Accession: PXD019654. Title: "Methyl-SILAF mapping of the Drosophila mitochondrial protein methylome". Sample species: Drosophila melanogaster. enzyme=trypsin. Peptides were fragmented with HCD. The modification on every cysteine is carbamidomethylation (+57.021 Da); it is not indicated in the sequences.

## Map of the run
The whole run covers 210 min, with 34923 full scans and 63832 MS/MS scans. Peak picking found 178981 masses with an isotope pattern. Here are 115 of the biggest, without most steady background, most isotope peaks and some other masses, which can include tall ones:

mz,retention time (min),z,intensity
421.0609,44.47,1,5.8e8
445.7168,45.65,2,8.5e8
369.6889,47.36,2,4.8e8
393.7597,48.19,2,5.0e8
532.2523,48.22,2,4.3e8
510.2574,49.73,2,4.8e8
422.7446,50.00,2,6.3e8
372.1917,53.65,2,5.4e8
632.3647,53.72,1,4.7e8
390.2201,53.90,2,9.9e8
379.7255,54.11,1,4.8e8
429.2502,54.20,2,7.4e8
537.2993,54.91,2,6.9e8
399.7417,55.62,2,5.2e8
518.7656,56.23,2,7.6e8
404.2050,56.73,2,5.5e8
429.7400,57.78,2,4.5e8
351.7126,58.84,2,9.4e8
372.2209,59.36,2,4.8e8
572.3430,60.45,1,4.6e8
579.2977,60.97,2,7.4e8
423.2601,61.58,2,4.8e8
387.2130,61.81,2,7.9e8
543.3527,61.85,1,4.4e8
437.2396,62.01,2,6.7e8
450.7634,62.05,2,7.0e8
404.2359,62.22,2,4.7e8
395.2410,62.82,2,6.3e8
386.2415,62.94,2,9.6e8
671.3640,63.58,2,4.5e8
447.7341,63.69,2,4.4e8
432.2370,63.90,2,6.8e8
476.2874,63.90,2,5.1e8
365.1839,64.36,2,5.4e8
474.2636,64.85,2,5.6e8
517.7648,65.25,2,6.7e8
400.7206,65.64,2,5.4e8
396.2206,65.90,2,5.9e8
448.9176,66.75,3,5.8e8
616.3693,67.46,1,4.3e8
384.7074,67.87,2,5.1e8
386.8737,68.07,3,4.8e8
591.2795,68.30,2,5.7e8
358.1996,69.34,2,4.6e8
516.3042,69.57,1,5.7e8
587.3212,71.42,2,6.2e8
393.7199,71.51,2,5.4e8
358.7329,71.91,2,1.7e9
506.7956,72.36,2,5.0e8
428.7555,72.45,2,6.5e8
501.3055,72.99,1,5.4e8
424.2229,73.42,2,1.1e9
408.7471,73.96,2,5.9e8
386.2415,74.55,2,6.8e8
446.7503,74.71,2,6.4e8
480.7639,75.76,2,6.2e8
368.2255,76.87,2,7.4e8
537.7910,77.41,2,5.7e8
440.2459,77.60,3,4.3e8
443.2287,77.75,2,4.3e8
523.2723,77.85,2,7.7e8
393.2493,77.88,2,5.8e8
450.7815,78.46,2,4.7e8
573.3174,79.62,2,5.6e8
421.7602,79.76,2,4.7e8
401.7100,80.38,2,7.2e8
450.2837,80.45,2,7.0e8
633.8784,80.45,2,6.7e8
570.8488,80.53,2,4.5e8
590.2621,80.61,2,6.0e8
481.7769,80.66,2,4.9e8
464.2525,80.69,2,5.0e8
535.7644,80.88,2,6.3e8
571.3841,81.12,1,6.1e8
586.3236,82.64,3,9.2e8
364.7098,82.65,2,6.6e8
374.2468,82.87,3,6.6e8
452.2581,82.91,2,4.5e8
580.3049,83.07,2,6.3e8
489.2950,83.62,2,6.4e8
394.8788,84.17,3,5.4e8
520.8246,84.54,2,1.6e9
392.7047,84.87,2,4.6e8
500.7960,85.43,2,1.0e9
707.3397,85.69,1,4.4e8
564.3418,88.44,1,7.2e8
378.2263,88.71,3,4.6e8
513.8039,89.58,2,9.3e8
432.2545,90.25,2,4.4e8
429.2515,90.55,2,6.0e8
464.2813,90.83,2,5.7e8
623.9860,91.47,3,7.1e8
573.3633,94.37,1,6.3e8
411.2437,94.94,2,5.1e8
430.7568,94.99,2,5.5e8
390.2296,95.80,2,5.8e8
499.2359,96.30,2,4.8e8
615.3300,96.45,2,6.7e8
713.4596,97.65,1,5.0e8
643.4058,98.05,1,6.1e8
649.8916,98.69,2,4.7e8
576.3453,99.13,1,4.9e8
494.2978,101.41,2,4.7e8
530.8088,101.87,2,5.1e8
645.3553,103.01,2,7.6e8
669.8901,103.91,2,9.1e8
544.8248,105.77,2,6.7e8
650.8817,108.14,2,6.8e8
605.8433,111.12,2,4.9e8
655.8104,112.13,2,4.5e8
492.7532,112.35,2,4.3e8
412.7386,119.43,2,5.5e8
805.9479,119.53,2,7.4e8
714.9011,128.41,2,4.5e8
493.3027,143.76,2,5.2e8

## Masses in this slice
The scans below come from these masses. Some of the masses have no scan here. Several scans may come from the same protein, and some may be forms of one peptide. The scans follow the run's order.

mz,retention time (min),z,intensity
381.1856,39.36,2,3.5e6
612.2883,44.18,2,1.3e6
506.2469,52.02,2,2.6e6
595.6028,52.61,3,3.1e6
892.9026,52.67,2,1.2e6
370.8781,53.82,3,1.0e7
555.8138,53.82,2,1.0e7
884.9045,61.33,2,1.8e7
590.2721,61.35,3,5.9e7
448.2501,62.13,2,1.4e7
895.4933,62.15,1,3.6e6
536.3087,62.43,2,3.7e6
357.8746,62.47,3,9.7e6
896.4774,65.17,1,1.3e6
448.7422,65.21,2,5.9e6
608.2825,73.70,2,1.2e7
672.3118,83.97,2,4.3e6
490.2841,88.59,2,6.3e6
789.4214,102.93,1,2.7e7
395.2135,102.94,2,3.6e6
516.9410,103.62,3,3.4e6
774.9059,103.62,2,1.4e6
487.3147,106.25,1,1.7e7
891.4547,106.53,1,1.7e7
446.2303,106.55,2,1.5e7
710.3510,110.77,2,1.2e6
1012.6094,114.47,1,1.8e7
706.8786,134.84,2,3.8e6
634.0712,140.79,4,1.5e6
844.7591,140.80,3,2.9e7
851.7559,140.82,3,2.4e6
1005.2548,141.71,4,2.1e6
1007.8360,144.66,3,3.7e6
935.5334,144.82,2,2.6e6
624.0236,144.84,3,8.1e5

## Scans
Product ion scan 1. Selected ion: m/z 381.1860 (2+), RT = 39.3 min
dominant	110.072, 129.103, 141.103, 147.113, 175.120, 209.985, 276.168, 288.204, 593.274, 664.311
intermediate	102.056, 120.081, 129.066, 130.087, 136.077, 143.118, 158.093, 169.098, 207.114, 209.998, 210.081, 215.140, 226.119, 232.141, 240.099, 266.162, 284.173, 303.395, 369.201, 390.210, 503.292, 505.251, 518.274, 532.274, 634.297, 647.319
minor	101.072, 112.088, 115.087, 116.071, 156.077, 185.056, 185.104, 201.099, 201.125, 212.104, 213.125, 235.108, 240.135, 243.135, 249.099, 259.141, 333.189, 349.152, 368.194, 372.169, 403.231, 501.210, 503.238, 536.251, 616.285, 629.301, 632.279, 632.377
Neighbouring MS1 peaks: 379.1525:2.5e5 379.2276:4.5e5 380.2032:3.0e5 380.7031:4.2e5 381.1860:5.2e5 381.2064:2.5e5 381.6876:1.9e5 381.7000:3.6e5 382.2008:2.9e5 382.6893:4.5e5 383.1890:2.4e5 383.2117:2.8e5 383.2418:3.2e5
Possible identities:
1. PAGMETR, 0.95
Matched peaks: Imm-E (102.056) | Imm-R-NH3 (112.088) | a2 (141.103) | y1-NH3 (158.093) | b2 (169.098) | y1 (175.120) | b3 (226.119) | y2-NH3 (259.141) | y2 (276.168) | y4 (536.251) | y5 (593.274) | y6 (664.311)

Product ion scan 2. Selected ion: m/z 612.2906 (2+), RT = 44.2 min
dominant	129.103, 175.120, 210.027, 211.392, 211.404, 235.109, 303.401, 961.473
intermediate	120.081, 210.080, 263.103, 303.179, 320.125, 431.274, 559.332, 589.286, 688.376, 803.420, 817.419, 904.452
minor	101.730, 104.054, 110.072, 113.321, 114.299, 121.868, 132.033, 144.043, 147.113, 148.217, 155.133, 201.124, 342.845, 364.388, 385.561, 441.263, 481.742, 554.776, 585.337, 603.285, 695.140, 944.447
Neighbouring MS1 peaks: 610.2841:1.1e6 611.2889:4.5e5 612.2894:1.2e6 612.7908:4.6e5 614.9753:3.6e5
Possible identities:
1. DFGSEEQKQR, 0.99
Matched peaks: Imm-F (120.081) | y1 (175.120) | a2 (235.109) | b2 (263.103) | y2 (303.179) | b3 (320.125) | y3 (431.274) | y9(2+) (554.776) | y4 (559.332) | precursor-H2O(2+) (603.285) | y5 (688.376) | y6 (817.419) | y7 (904.452) | y8-NH3 (944.447) | y8 (961.473)

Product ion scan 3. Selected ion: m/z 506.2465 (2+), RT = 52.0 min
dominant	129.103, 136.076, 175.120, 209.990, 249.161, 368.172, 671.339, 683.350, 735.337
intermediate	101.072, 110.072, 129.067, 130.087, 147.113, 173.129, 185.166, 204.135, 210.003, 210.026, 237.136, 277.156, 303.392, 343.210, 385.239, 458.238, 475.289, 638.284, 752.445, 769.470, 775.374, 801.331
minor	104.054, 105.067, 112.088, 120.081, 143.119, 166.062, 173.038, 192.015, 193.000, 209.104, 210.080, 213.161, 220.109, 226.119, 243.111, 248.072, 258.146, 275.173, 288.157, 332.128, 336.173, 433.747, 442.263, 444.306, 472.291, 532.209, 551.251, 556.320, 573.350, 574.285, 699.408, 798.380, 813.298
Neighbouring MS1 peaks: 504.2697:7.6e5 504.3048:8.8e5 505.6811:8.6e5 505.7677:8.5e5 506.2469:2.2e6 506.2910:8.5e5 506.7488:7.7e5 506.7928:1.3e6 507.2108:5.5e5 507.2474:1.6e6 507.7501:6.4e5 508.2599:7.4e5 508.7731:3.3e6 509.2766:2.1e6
Possible identities:
1. YLPSM(ox)AEGK, 0.98
Matched peaks: Imm-M (104.054) | y1-H2O (129.103) | y1-NH3 (130.087) | Imm-Y (136.076) | y1 (147.113) | y2 (204.135) | a2 (249.161) | b2 (277.156) | PSM(ox) internal (332.128) | y7-CH4SO(2+) (336.173) | y7(2+) (368.172) | PSM(ox)AE internal (532.209) | y5 (551.251) | y6-CH4SO (574.285) | y6 (638.284) | y7-CH4SO (671.339) | y7 (735.337)

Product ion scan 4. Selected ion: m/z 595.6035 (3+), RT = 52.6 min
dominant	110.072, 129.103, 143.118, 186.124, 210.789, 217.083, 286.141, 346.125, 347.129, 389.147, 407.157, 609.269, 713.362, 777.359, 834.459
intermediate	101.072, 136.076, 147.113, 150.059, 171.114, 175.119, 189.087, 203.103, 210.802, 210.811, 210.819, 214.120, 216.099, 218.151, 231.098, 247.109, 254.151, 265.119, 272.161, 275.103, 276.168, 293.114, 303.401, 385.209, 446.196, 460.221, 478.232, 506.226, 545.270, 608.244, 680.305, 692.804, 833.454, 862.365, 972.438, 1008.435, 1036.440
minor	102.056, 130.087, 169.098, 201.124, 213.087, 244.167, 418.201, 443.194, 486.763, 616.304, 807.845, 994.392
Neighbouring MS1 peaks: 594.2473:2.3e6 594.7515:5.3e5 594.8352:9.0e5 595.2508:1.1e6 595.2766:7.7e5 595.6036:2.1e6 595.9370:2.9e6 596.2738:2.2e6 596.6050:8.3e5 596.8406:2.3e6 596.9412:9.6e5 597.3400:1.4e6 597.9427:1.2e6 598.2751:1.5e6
Possible identities:
1. GLTEPNHGSDPAGM(ox)ETR, 0.99
Matched peaks: Imm-E (102.056) | Imm-H (110.072) | a2 (143.118) | b2 (171.114) | y1 (175.119) | a3 (244.167) | b3-H2O (254.151) | b3 (272.161) | y2 (276.168) | y5-CH4SO (545.270) | PNHGSD internal (608.244) | y5 (609.269) | y6-CH4SO (616.304) | y6 (680.305) | y13(2+) (692.804) | y7-CH4SO (713.362) | y7 (777.359) | y15(2+) (807.845) | y10-CH4SO (972.438) | b10 (1008.435) | y10 (1036.440)

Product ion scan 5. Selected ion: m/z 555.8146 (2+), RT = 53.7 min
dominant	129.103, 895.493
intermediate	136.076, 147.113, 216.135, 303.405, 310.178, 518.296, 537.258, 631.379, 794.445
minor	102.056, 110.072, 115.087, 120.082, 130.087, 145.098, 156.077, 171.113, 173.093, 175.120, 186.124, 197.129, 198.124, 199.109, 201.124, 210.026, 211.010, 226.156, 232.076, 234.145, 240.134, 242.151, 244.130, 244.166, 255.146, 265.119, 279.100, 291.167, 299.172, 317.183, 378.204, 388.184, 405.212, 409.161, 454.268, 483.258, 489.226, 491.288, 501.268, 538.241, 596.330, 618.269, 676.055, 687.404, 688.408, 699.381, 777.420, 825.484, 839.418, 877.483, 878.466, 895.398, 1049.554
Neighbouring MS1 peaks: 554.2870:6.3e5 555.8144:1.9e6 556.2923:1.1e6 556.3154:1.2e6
Possible identities:
1. SKTYILNGSK, 0.99
Matched peaks: y1-H2O (129.103) | y1-NH3 (130.087) | Imm-Y (136.076) | y1 (147.113) | b2-H2O (198.124) | b2-NH3 (199.109) | b2 (216.135) | y2 (234.145) | TY internal (265.119) | y3 (291.167) | b3-H2O (299.172) | b3 (317.183) | TYI internal (378.204) | y4-NH3 (388.184) | y4 (405.212) | TYIL internal (491.288) | y5-NH3 (501.268) | y5 (518.296) | y6 (631.379) | b6-H2O (688.408) | y7-NH3 (777.420) | y7 (794.445) | b8 (877.483) | y8-NH3 (878.466) | y8 (895.493)

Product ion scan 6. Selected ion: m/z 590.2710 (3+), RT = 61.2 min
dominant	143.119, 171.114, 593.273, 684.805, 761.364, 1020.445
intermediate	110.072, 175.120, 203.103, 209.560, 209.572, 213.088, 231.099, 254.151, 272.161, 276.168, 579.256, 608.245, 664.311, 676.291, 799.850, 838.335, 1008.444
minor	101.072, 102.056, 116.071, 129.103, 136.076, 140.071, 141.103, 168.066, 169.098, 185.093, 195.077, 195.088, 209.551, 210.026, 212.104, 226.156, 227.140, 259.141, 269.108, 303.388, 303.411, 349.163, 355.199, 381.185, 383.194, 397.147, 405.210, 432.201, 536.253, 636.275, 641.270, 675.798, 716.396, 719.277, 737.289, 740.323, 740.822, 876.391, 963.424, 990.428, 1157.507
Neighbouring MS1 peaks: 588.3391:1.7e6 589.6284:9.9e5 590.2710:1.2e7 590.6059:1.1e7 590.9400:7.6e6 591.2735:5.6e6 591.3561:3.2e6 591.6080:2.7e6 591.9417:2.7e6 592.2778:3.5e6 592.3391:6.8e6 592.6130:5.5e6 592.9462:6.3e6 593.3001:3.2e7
Against scan 4, this peptide measures about 16.00 Da lighter. The peaks in common include scan 4's b2, b3, b10, y1 and y2. Shifted by that mass, divided by the ion's charge: that scan's y5 to 593.273, y6 to 664.311, y7 to 761.364, y10 to 1020.445, y13(2+) to 684.805.
Possible identities:
1. GLTEPNHGSDPAGMETR, 0.99
Matched peaks: Imm-E (102.056) | Imm-H (110.072) | PA-CO internal (141.103) | a2 (143.119) | PA internal (169.098) | b2 (171.114) | y1 (175.120) | DP-CO internal (185.093) | HG internal (195.088) | TE-CO internal (203.103) | PN internal (212.104) | DP internal (213.088) | TE internal (231.099) | b3-H2O (254.151) | y2-NH3 (259.141) | b3 (272.161) | y2 (276.168) | PNH internal (349.163) | y7(2+) (381.185) | b4-H2O (383.194) | HGSD internal (397.147) | y3 (405.210) | y4 (536.253) | y11(2+) (579.256) | y5 (593.273) | PNHGSD internal (608.245) | y12(2+) (636.275) | y6 (664.311) | y13-H2O(2+) (675.798) | y13-NH3(2+) (676.291) | y13(2+) (684.805) | y14-H2O(2+) (740.323) | y14-H2O(2+) M+1 (740.822) | y7 (761.364) | y15(2+) (799.850) | y8 (876.391) | y9 (963.424) | b10-H2O (990.428) | b10 (1008.444) | y10 (1020.445) | y11 (1157.507)

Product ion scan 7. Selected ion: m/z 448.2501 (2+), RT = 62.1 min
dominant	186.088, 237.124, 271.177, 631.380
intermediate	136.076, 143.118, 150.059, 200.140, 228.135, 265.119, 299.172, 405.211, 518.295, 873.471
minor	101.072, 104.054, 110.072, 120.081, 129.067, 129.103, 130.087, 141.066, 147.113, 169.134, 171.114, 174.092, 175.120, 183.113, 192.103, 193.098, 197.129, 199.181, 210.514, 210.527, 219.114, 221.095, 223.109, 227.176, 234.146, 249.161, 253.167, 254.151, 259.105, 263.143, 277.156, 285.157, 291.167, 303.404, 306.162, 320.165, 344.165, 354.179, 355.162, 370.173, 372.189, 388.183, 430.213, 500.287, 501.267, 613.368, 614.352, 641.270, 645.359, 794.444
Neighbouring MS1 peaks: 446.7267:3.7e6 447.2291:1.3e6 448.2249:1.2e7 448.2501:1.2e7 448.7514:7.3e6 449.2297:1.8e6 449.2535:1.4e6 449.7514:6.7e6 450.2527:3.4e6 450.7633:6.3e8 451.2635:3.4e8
Compared with scan 5, this peptide measures about 215.13 Da lighter. Shared peaks include that scan's y1, y2, y3, y4, y5, y6 and y7.
Possible identities:
1. TYILNGSK, 0.99
Matched peaks: y1-H2O (129.103) | y1-NH3 (130.087) | Imm-Y (136.076) | y1 (147.113) | IL-CO internal (199.181) | LN-CO internal (200.140) | IL internal (227.176) | LN internal (228.135) | y2 (234.146) | a2 (237.124) | YI-CO internal (249.161) | NGS internal (259.105) | b2 (265.119) | YI internal (277.156) | LNG internal (285.157) | y3 (291.167) | LNGS internal (372.189) | y4-NH3 (388.183) | y4 (405.211) | y5-H2O (500.287) | y5-NH3 (501.267) | y5 (518.295) | y6-H2O (613.368) | y6-NH3 (614.352) | y6 (631.380) | y7 (794.444)

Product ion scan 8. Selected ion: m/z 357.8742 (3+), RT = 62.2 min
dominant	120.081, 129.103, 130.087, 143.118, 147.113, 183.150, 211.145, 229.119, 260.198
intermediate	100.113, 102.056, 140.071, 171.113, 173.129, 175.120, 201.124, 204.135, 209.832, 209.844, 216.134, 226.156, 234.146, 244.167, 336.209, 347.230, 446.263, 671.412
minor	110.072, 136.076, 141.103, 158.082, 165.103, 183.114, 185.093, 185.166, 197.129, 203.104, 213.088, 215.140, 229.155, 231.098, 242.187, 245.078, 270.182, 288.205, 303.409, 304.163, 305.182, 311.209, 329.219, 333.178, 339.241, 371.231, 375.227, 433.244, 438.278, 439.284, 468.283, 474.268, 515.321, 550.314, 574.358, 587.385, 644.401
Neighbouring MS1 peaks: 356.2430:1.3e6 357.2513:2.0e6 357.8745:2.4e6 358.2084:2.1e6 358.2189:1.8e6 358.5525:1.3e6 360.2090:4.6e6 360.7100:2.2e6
Possible identities:
1. GLETPKIEGK, 0.99
Matched peaks: Imm-E (102.056) | y1-H2O (129.103) | y1-NH3 (130.087) | a2 (143.118) | y1 (147.113) | b2 (171.113) | y2 (204.135) | y3 (333.178) | y6(2+) (336.209) | PKI internal (339.241) | KIE internal (371.231) | y4 (446.263) | PKIE internal (468.283) | y5 (574.358) | y6 (671.412)

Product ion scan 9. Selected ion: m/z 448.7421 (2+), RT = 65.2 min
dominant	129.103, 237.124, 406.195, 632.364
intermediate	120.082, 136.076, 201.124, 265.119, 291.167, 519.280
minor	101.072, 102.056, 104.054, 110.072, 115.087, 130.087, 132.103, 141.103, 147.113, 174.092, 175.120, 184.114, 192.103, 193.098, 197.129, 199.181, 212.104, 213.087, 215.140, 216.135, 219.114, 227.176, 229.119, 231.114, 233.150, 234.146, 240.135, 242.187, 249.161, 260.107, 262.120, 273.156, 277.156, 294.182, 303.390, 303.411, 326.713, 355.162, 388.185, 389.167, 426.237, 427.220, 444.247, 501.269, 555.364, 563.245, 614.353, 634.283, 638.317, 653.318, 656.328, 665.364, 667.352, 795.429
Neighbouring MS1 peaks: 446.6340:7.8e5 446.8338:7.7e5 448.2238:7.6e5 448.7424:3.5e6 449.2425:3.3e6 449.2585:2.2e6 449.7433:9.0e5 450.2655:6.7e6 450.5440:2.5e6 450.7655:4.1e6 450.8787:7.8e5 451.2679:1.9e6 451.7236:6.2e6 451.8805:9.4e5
Relative to scan 7, the neutral mass is about 0.98 Da heavier. Recurring here: that scan's b2, y1, y2 and y3. Shifted by that mass: that scan's y4 to 406.195, y5 to 519.280, y6 to 632.364, y7 to 795.429.
Possible identities:
1. TYILN(deam)GSK, 0.99
Matched peaks: y1-H2O (129.103) | y1-NH3 (130.087) | Imm-Y (136.076) | y1 (147.113) | IL-CO internal (199.181) | LN(deam)-CO internal (201.124) | y2-H2O (216.135) | IL internal (227.176) | LN(deam) internal (229.119) | y2 (234.146) | a2 (237.124) | YI-CO internal (249.161) | b2 (265.119) | y3-H2O (273.156) | YI internal (277.156) | y3 (291.167) | y4-H2O (388.185) | y4-NH3 (389.167) | y4 (406.195) | y5-H2O (501.269) | y5 (519.280) | y6-H2O (614.353) | y6 (632.364) | y7 (795.429)

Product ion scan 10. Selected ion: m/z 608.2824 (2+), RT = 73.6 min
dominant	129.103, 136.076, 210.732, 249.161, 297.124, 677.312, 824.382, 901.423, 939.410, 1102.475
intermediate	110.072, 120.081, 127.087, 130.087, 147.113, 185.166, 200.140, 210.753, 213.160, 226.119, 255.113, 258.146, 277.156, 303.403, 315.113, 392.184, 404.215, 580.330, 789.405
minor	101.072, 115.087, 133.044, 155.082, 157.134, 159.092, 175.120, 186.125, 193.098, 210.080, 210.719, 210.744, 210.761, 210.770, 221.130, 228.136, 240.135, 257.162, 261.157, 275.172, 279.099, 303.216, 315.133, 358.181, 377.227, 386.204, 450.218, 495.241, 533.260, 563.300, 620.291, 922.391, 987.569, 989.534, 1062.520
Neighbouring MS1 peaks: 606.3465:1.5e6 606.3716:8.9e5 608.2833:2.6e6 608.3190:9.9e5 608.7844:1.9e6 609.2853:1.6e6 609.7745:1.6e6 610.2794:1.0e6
Possible identities:
1. IYDFGSEEQK, 0.99
Matched peaks: Imm-Q (101.072) | Imm-F (120.081) | y1-H2O (129.103) | y1-NH3 (130.087) | Imm-Y (136.076) | y1 (147.113) | a2 (249.161) | y2-H2O (257.162) | y2-NH3 (258.146) | y2 (275.172) | b2 (277.156) | YD internal (279.099) | y3-H2O (386.204) | b3 (392.184) | y3 (404.215) | y4 (533.260) | y5 (620.291) | y6 (677.312) | y7 (824.382) | y8-NH3 (922.391) | y8 (939.410) | y9 (1102.475)

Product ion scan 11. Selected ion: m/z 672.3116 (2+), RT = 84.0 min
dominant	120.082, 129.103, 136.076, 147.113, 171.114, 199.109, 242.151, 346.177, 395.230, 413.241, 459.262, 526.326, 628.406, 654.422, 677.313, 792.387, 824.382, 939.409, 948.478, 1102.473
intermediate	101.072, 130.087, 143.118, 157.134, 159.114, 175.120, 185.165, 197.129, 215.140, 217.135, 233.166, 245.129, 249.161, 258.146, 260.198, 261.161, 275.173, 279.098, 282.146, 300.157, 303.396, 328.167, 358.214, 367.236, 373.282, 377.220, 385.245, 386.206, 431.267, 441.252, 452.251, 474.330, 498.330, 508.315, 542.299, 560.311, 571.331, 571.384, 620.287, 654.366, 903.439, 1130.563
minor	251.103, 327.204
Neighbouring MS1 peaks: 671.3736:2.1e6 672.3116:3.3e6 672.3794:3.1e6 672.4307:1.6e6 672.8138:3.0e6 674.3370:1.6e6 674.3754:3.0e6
Against scan 10, this peptide measures about 128.06 Da heavier. The peaks in common include that scan's y1, y2, y5, y6, y7, y8 and y9.
Possible identities:
1. GAIYDFGSEEQK, 0.99
Matched peaks: a2 (101.072) | Imm-F (120.082) | y1-H2O (129.103) | y1-NH3 (130.087) | Imm-Y (136.076) | y1 (147.113) | b3 (242.151) | y2-NH3 (258.146) | y2 (275.173) | y3-H2O (386.206) | y5 (620.287) | y6 (677.313) | y7 (824.382) | y8 (939.409) | y9 (1102.473)

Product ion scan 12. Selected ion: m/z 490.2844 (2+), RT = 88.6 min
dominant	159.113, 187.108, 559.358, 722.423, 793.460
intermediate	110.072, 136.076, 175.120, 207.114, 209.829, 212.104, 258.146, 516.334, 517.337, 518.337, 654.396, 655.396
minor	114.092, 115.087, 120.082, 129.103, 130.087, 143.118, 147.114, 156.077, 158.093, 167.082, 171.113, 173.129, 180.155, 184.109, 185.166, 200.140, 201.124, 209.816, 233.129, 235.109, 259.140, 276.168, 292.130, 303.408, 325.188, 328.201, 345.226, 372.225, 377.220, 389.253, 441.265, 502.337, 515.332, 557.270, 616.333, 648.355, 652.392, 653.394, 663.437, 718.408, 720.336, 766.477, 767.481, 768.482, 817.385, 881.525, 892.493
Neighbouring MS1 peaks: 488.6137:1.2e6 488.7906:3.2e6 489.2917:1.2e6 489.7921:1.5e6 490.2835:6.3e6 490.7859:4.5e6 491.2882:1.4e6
Possible identities:
1. SVAYGLLTR, 0.99
Matched peaks: Imm-Y (136.076) | VA-CO internal (143.118) | y1-NH3 (158.093) | a2 (159.113) | VA internal (171.113) | y1 (175.120) | b2 (187.108) | AY-CO internal (207.114) | AY internal (235.109) | b3 (258.146) | y2-NH3 (259.140) | y2 (276.168) | AYG internal (292.130) | y3-NH3 (372.225) | y3 (389.253) | y4 (502.337) | y5 (559.358) | y6 (722.423) | y7 (793.460)

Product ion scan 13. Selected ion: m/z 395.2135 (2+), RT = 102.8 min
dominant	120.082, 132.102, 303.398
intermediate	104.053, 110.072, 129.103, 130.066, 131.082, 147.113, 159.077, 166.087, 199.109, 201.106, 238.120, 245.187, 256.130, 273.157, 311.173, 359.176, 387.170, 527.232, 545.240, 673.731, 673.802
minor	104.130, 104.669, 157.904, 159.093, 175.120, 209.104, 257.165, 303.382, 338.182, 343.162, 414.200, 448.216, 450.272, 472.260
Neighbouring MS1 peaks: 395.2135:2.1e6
Possible identities:
1. ASPTGMIL, 0.99
Matched peaks: Imm-M (104.053) | a2 (131.082) | y1 (132.102) | b2 (159.077) | b3-H2O (238.120) | y2 (245.187) | b3 (256.130) | SPTG internal (343.162) | PTGM internal (387.170) | b5 (414.200) | b6-H2O (527.232) | b6 (545.240)

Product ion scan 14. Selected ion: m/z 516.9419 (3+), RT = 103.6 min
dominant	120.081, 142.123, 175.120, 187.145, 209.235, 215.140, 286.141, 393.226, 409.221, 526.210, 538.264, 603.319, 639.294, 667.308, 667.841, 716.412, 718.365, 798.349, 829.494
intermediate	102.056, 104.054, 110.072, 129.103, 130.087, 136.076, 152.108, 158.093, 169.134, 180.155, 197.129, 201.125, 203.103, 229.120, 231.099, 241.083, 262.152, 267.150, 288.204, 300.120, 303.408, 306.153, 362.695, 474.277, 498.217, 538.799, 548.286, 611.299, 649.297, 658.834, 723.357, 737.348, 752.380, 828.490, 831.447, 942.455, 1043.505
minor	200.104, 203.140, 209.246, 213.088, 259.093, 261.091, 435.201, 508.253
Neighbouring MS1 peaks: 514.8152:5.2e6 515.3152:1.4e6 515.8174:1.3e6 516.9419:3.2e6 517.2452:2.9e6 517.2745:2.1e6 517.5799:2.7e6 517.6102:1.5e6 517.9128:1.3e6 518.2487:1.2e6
Possible identities:
1. LTEEEVAIRDAFR, 0.99
Matched peaks: Imm-E (102.056) | Imm-F (120.081) | y1-NH3 (158.093) | y1 (175.120) | a2 (187.145) | b2-H2O (197.129) | b2 (215.140) | y3 (393.226) | y8(2+) (474.277) | y4 (508.253) | y9(2+) (538.799) | y10(2+) (603.319) | y11-H2O(2+) (658.834) | y11(2+) (667.841) | y12(2+) (718.365) | y7-NH3 (831.447)

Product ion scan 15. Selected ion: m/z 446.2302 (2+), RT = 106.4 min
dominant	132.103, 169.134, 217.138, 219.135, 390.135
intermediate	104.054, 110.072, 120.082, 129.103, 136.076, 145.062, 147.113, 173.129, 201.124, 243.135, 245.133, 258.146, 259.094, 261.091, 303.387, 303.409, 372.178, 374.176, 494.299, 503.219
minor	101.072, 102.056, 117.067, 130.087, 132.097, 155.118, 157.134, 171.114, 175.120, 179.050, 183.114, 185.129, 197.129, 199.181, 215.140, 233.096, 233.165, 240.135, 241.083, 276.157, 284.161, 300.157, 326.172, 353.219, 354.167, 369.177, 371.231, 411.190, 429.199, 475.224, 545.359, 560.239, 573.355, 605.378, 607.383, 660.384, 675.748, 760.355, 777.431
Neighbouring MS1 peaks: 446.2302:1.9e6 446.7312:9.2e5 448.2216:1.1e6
Possible identities:
1. IMEEIGSL, 0.99
Matched peaks: Imm-E (102.056) | Imm-M (104.054) | y1 (132.103) | y2-H2O (201.124) | a2 (217.138) | y2 (219.135) | b2 (245.133) | y3-H2O (258.146) | y3 (276.157) | EIG internal (300.157) | EEI-H2O internal (354.167) | y4-H2O (371.231) | EEI internal (372.178) | b3 (374.176) | MEE internal (390.135) | EEIG internal (429.199) | a4 (475.224) | b4 (503.219) | b7 (760.355)

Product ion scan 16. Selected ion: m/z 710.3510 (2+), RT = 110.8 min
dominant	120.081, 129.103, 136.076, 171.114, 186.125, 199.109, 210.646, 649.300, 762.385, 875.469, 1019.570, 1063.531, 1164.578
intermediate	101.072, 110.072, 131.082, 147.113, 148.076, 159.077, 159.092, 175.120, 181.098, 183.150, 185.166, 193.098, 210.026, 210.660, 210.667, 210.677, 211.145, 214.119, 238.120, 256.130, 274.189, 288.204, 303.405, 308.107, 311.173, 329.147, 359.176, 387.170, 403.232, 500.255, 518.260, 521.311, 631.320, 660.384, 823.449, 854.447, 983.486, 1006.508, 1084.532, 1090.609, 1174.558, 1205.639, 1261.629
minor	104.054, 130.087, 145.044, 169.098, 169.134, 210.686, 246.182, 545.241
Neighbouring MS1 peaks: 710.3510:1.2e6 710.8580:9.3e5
Compared with scan 13, this peptide measures about 630.27 Da heavier. Recurring here: that scan's b2, b3 and b6. Shifted by that mass: that scan's y1 to 762.385 (y6 here), y2 to 875.469 (y7 here).
Possible identities:
1. ASPTGMILMDEVR, 0.90
Matched peaks: Imm-M (104.054) | a2 (131.082) | b2 (159.077) | PT-CO internal (171.114) | y1 (175.120) | PT-H2O internal (181.098) | PT internal (199.109) | b3-H2O (238.120) | b3 (256.130) | y2 (274.189) | PTGM internal (387.170) | y3 (403.232) | PTGMI internal (500.255) | y4 (518.260) | b6 (545.241) | y11(2+) (631.320) | y5 (649.300) | y6 (762.385) | y7 (875.469) | y8 (1006.508) | y9 (1063.531) | y10 (1164.578) | y11 (1261.629)

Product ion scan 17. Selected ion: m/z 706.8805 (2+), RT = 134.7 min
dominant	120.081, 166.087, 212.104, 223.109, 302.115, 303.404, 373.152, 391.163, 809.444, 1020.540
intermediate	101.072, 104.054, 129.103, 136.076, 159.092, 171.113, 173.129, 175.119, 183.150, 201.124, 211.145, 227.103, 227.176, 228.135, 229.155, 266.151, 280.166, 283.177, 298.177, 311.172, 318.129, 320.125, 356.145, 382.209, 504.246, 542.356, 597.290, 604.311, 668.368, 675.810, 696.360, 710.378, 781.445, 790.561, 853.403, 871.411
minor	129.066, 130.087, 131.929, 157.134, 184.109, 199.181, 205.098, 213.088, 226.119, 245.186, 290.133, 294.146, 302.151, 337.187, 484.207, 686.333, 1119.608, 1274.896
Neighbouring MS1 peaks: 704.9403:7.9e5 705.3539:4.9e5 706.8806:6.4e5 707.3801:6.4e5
Possible identities:
1. VPEEQLLPNVAGF, 0.99
Matched peaks: Imm-Q (101.072) | Imm-F (120.081) | y1 (166.087) | y2-H2O (205.098) | y2 (223.109) | VAG internal (228.135) | y3 (294.146) | a3 (298.177) | PNV internal (311.172) | PEE internal (356.145) | PNVA internal (382.209) | PEEQ internal (484.207) | PEEQL internal (597.290) | y6 (604.311) | a6 (668.368) | b6 (696.360) | PEEQLL internal (710.378) | a7 (781.445) | b7 (809.444) | b9 (1020.540) | b10 (1119.608)

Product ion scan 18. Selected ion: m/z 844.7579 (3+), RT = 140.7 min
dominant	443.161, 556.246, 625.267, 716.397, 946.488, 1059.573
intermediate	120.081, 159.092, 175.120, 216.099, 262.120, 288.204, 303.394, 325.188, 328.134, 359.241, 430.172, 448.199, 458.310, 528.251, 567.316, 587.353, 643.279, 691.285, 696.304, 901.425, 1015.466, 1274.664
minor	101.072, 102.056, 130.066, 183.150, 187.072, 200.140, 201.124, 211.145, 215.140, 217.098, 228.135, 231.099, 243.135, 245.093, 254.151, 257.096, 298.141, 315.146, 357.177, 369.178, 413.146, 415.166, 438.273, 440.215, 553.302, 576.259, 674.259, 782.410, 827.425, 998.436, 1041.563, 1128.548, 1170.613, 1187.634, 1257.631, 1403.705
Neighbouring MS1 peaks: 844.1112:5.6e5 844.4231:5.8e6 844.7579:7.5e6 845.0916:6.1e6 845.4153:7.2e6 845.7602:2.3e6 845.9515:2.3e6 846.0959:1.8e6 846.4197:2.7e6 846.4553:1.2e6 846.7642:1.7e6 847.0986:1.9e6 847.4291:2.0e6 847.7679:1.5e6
Possible identities:
1. FNWQDPLNLESQLTEEEVAIR via the M+1 peak, 0.99
Matched peaks: Imm-Q (101.072) | Imm-E (102.056) | Imm-F (120.081) | Imm-W (159.092) | y1 (175.120) | PL-CO internal (183.150) | LN-CO internal (200.140) | PL internal (211.145) | LT internal (215.140) | SQ internal (216.099) | LN internal (228.135) | TE internal (231.099) | LE internal (243.135) | b2-NH3 (245.093) | b2 (262.120) | y2 (288.204) | WQ internal (315.146) | PLN internal (325.188) | NLE internal (357.177) | y3 (359.241) | WQD internal (430.172) | PLNL internal (438.273) | DPLN internal (440.215) | b3 (448.199) | y4 (458.310) | PLNLE internal (567.316) | b4 (576.259) | y5 (587.353) | b5-NH3 (674.259) | b5 (691.285) | y6 (716.397) | y7-H2O (827.425) | b7 (901.425) | y8 (946.488) | b8-NH3 (998.436) | b8 (1015.466) | y9-H2O (1041.563) | y9 (1059.573) | b9 (1128.548) | y10-NH3 (1170.613) | y10 (1187.634) | y11-NH3 (1257.631) | y11 (1274.664) | y12 (1403.705)

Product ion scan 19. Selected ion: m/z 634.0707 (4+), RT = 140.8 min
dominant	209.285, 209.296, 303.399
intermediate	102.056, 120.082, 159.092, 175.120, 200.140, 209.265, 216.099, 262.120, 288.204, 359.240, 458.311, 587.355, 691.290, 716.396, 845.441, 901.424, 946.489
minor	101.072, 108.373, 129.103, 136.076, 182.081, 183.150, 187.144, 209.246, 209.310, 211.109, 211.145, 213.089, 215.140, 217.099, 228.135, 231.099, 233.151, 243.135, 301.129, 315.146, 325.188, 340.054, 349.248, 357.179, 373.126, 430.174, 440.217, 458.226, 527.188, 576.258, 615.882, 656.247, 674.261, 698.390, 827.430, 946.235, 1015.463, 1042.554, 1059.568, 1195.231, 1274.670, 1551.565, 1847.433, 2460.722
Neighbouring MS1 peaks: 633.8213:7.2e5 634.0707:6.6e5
Possible identities:
1. FNWQDPLNLESQLTEEEVAIR via the M+2 peak, 0.99
Matched peaks: Imm-Q (101.072) | Imm-E (102.056) | Imm-F (120.082) | Imm-W (159.092) | y1 (175.120) | PL-CO internal (183.150) | LT-CO internal (187.144) | LN-CO internal (200.140) | PL internal (211.145) | DP internal (213.089) | LT internal (215.140) | SQ internal (216.099) | LN internal (228.135) | TE internal (231.099) | LE internal (243.135) | b2 (262.120) | y2 (288.204) | NW internal (301.129) | WQ internal (315.146) | PLN internal (325.188) | NLE internal (357.179) | y3 (359.240) | WQD internal (430.174) | DPLN internal (440.217) | LESQ internal (458.226) | y4 (458.311) | b4 (576.258) | y5 (587.355) | b5-NH3 (674.261) | b5 (691.290) | y6-H2O (698.390) | y6 (716.396) | y7-H2O (827.430) | y7 (845.441) | b7 (901.424) | y8 (946.489) | b8 (1015.463) | y9-NH3 (1042.554) | y9 (1059.568) | y11 (1274.670)

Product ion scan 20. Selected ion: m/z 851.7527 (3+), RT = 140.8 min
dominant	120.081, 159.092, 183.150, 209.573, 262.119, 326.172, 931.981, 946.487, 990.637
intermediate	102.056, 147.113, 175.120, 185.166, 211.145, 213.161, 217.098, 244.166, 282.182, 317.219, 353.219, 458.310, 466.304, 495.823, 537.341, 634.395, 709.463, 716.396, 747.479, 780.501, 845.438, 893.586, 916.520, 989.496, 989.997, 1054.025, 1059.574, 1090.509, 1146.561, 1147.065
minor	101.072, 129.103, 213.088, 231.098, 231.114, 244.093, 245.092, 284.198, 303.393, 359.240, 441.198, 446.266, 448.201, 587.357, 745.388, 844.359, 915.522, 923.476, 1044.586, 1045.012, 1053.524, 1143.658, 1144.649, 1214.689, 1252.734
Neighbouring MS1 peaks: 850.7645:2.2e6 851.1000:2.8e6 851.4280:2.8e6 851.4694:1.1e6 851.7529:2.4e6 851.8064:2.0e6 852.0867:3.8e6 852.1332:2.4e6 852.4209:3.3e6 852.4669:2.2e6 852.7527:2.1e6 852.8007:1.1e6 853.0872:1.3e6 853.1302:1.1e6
Possible identities:
1. FNWQDPLNLESQLTEEEVAIR and a sodium ion in place of a proton (+21.982 Da), position not fixed by the fragments, 0.90
Matched peaks: Imm-Q (101.072) | Imm-E (102.056) | Imm-F (120.081) | Imm-W (159.092) | y1 (175.120) | b2-NH3 (245.092) | b2 (262.119) | VAI internal (284.198) | DPL internal (326.172) | y3 (359.240) | b3 (448.201) | y4 (458.310) | y5 (587.357) | y6 (716.396) | y7 (845.438) | y16-NH3(2+) (923.476) | y16(2+) (931.981) | y8 (946.487) | y17(2+) (989.496) | y17(2+) M+1 (989.997) | y18-NH3(2+) (1045.012) | y18(2+) (1053.524) | y18(2+) M+1 (1054.025) | y9 (1059.574) | y19(2+) (1146.561) | y19(2+) M+1 (1147.065)

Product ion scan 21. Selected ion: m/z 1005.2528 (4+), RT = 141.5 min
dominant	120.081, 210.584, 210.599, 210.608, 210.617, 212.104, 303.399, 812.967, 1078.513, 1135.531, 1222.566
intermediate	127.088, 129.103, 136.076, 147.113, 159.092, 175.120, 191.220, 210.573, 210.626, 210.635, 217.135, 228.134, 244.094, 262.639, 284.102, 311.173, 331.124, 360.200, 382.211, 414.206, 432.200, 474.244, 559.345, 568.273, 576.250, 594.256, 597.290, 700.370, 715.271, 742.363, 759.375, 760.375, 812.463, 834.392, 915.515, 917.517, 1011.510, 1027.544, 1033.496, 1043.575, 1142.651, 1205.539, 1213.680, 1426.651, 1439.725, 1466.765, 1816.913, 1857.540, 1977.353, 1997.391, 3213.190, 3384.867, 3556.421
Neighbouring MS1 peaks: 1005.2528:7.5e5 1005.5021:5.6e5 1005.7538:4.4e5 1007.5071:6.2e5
Possible identities:
1. ASPTGMILMDEVRVPEEQLLPNVAGFSGPFSCLNNAR via the M+1 peak, 0.85
Matched peaks: Imm-F (120.081) | y1 (175.120) | a3 (228.134) | PNV internal (311.173) | y3 (360.200) | PNVA internal (382.211) | y4 (474.244) | y10(2+) (568.273) | PEEQL internal (597.290) | b14-NH3(2+) (742.363) | y7 (834.392) | y9 (1078.513) | y10 (1135.531) | y11-NH3 (1205.539) | y11 (1222.566) | y13 (1426.651)

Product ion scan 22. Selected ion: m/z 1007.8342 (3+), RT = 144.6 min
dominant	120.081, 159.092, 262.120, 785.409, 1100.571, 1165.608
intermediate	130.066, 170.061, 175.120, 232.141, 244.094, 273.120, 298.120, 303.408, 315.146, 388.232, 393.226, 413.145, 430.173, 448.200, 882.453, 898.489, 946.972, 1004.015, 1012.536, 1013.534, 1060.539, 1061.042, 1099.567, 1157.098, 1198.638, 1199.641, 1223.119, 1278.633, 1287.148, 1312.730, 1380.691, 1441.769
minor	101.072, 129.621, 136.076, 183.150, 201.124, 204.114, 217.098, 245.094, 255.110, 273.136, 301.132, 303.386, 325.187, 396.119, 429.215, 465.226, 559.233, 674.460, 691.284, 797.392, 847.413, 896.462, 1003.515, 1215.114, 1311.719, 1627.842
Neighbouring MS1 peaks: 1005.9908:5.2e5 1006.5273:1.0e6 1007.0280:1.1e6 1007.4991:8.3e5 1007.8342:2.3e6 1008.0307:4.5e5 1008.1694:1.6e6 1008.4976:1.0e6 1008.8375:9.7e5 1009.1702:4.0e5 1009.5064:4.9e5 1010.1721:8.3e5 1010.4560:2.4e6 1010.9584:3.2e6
Possible identities:
1. FNWQDPLNLESQLTEEEVAIRDAFR via the M+1 peak, 0.90
Matched peaks: Imm-Q (101.072) | Imm-F (120.081) | Imm-W (159.092) | y1 (175.120) | QD internal (244.094) | b2-NH3 (245.094) | b2 (262.120) | NW-CO internal (273.136) | NW internal (301.132) | WQ internal (315.146) | PLN internal (325.187) | y3 (393.226) | WQD internal (430.173) | b3 (448.200) | b4-NH3 (559.233) | b5 (691.284) | y15(2+) (882.453) | y16(2+) (946.972) | y17(2+) (1003.515) | y17(2+) M+1 (1004.015) | y18(2+) (1060.539) | y18(2+) M+1 (1061.042) | y20-NH3(2+) (1157.098) | y20(2+) (1165.608) | y21(2+) (1223.119) | y22-NH3(2+) (1278.633) | y22(2+) (1287.148)

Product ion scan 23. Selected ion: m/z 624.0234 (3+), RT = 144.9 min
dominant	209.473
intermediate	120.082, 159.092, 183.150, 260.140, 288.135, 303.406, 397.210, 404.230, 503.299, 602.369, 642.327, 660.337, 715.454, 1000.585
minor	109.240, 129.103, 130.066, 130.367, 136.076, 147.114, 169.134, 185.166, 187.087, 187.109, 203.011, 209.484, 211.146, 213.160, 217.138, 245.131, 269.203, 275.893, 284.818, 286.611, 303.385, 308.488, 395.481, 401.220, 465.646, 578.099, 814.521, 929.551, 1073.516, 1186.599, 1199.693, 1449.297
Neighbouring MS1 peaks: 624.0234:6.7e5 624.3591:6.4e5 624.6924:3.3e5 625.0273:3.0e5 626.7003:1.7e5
Possible identities:
1. TWITSAPIADVIVVWAK, 0.99
Matched peaks: y1-H2O (129.103) | y1 (147.114) | Imm-W (159.092) | a2 (260.140) | b2 (288.135) | PIAD internal (397.210) | b3 (401.220) | y3 (404.230) | y4 (503.299) | y5 (602.369) | b6-H2O (642.327) | b6 (660.337) | y6 (715.454) | y7 (814.521) | y8 (929.551) | y9 (1000.585)

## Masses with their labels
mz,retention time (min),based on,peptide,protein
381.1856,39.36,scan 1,PAGMETR,glutaryl-CoA dehydrogenase (ETF) (Q9VMC6)
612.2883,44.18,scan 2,DFGSEEQKQR,glutaryl-CoA dehydrogenase (ETF) (Q9VMC6)
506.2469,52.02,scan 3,YLPSM(ox)AEGK,glutaryl-CoA dehydrogenase (ETF) (Q9VMC6)
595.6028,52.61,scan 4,GLTEPNHGSDPAGM(ox)ETR,glutaryl-CoA dehydrogenase (ETF) (Q9VMC6)
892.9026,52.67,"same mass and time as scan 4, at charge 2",GLTEPNHGSDPAGM(ox)ETR,glutaryl-CoA dehydrogenase (ETF) (Q9VMC6)
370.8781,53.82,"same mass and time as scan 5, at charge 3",SKTYILNGSK,glutaryl-CoA dehydrogenase (ETF) (Q9VMC6)
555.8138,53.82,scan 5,SKTYILNGSK,glutaryl-CoA dehydrogenase (ETF) (Q9VMC6)
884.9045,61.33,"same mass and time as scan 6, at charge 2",GLTEPNHGSDPAGMETR,glutaryl-CoA dehydrogenase (ETF) (Q9VMC6)
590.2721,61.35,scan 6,GLTEPNHGSDPAGMETR,glutaryl-CoA dehydrogenase (ETF) (Q9VMC6)
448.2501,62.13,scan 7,TYILNGSK,glutaryl-CoA dehydrogenase (ETF) (Q9VMC6)
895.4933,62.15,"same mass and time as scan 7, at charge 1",TYILNGSK,glutaryl-CoA dehydrogenase (ETF) (Q9VMC6)
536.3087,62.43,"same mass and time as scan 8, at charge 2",GLETPKIEGK,glutaryl-CoA dehydrogenase (ETF) (Q9VMC6)
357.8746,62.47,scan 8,GLETPKIEGK,glutaryl-CoA dehydrogenase (ETF) (Q9VMC6)
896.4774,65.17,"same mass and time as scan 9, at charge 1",TYILN(deam)GSK,glutaryl-CoA dehydrogenase (ETF) (Q9VMC6)
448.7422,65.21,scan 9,TYILN(deam)GSK,glutaryl-CoA dehydrogenase (ETF) (Q9VMC6)
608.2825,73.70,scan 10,IYDFGSEEQK,glutaryl-CoA dehydrogenase (ETF) (Q9VMC6)
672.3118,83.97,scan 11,GAIYDFGSEEQK,glutaryl-CoA dehydrogenase (ETF) (Q9VMC6)
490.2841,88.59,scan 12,SVAYGLLTR,glutaryl-CoA dehydrogenase (ETF) (Q9VMC6)
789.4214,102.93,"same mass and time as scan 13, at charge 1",ASPTGMIL,glutaryl-CoA dehydrogenase (ETF) (Q9VMC6)
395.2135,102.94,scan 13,ASPTGMIL,glutaryl-CoA dehydrogenase (ETF) (Q9VMC6)
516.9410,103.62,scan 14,LTEEEVAIRDAFR,glutaryl-CoA dehydrogenase (ETF) (Q9VMC6)
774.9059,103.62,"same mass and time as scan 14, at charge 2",LTEEEVAIRDAFR,glutaryl-CoA dehydrogenase (ETF) (Q9VMC6)
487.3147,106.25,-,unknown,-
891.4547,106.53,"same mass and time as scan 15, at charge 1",IMEEIGSL,glutaryl-CoA dehydrogenase (ETF) (Q9VMC6)
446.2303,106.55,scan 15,IMEEIGSL,glutaryl-CoA dehydrogenase (ETF) (Q9VMC6)
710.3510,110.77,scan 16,ASPTGMILMDEVR,glutaryl-CoA dehydrogenase (ETF) (Q9VMC6)
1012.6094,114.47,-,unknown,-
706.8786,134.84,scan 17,VPEEQLLPNVAGF,glutaryl-CoA dehydrogenase (ETF) (Q9VMC6)
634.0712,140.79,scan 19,FNWQDPLNLESQLTEEEVAIR via the M+2 peak,glutaryl-CoA dehydrogenase (ETF) (Q9VMC6)
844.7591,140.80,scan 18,FNWQDPLNLESQLTEEEVAIR via the M+1 peak,glutaryl-CoA dehydrogenase (ETF) (Q9VMC6)
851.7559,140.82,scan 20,"FNWQDPLNLESQLTEEEVAIR plus a sodium ion in place of a proton (+21.982 Da), site not determined",glutaryl-CoA dehydrogenase (ETF) (Q9VMC6)
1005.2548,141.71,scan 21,ASPTGMILMDEVRVPEEQLLPNVAGFSGPFSCLNNAR via the M+1 peak,glutaryl-CoA dehydrogenase (ETF) (Q9VMC6)
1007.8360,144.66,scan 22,FNWQDPLNLESQLTEEEVAIRDAFR via the M+1 peak,glutaryl-CoA dehydrogenase (ETF) (Q9VMC6)
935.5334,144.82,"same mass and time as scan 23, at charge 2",TWITSAPIADVIVVWAK,glutaryl-CoA dehydrogenase (ETF) (Q9VMC6)
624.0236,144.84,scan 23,TWITSAPIADVIVVWAK,glutaryl-CoA dehydrogenase (ETF) (Q9VMC6)

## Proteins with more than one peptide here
- Scans 1, 2, 3, 4, 5, 6, 7, 8, 9, 10, 11, 12, 13, 14, 15, 16, 17, 18, 19, 20, 21, 22 and 23: 19 peptides of glutaryl-CoA dehydrogenase (ETF) (152078_at, Q9VMC6). These scans cover residues 29-53, 77-84, 101-109, 131-153, 159-175, 182-208, 227-236 and 241-277 of its 419 residues.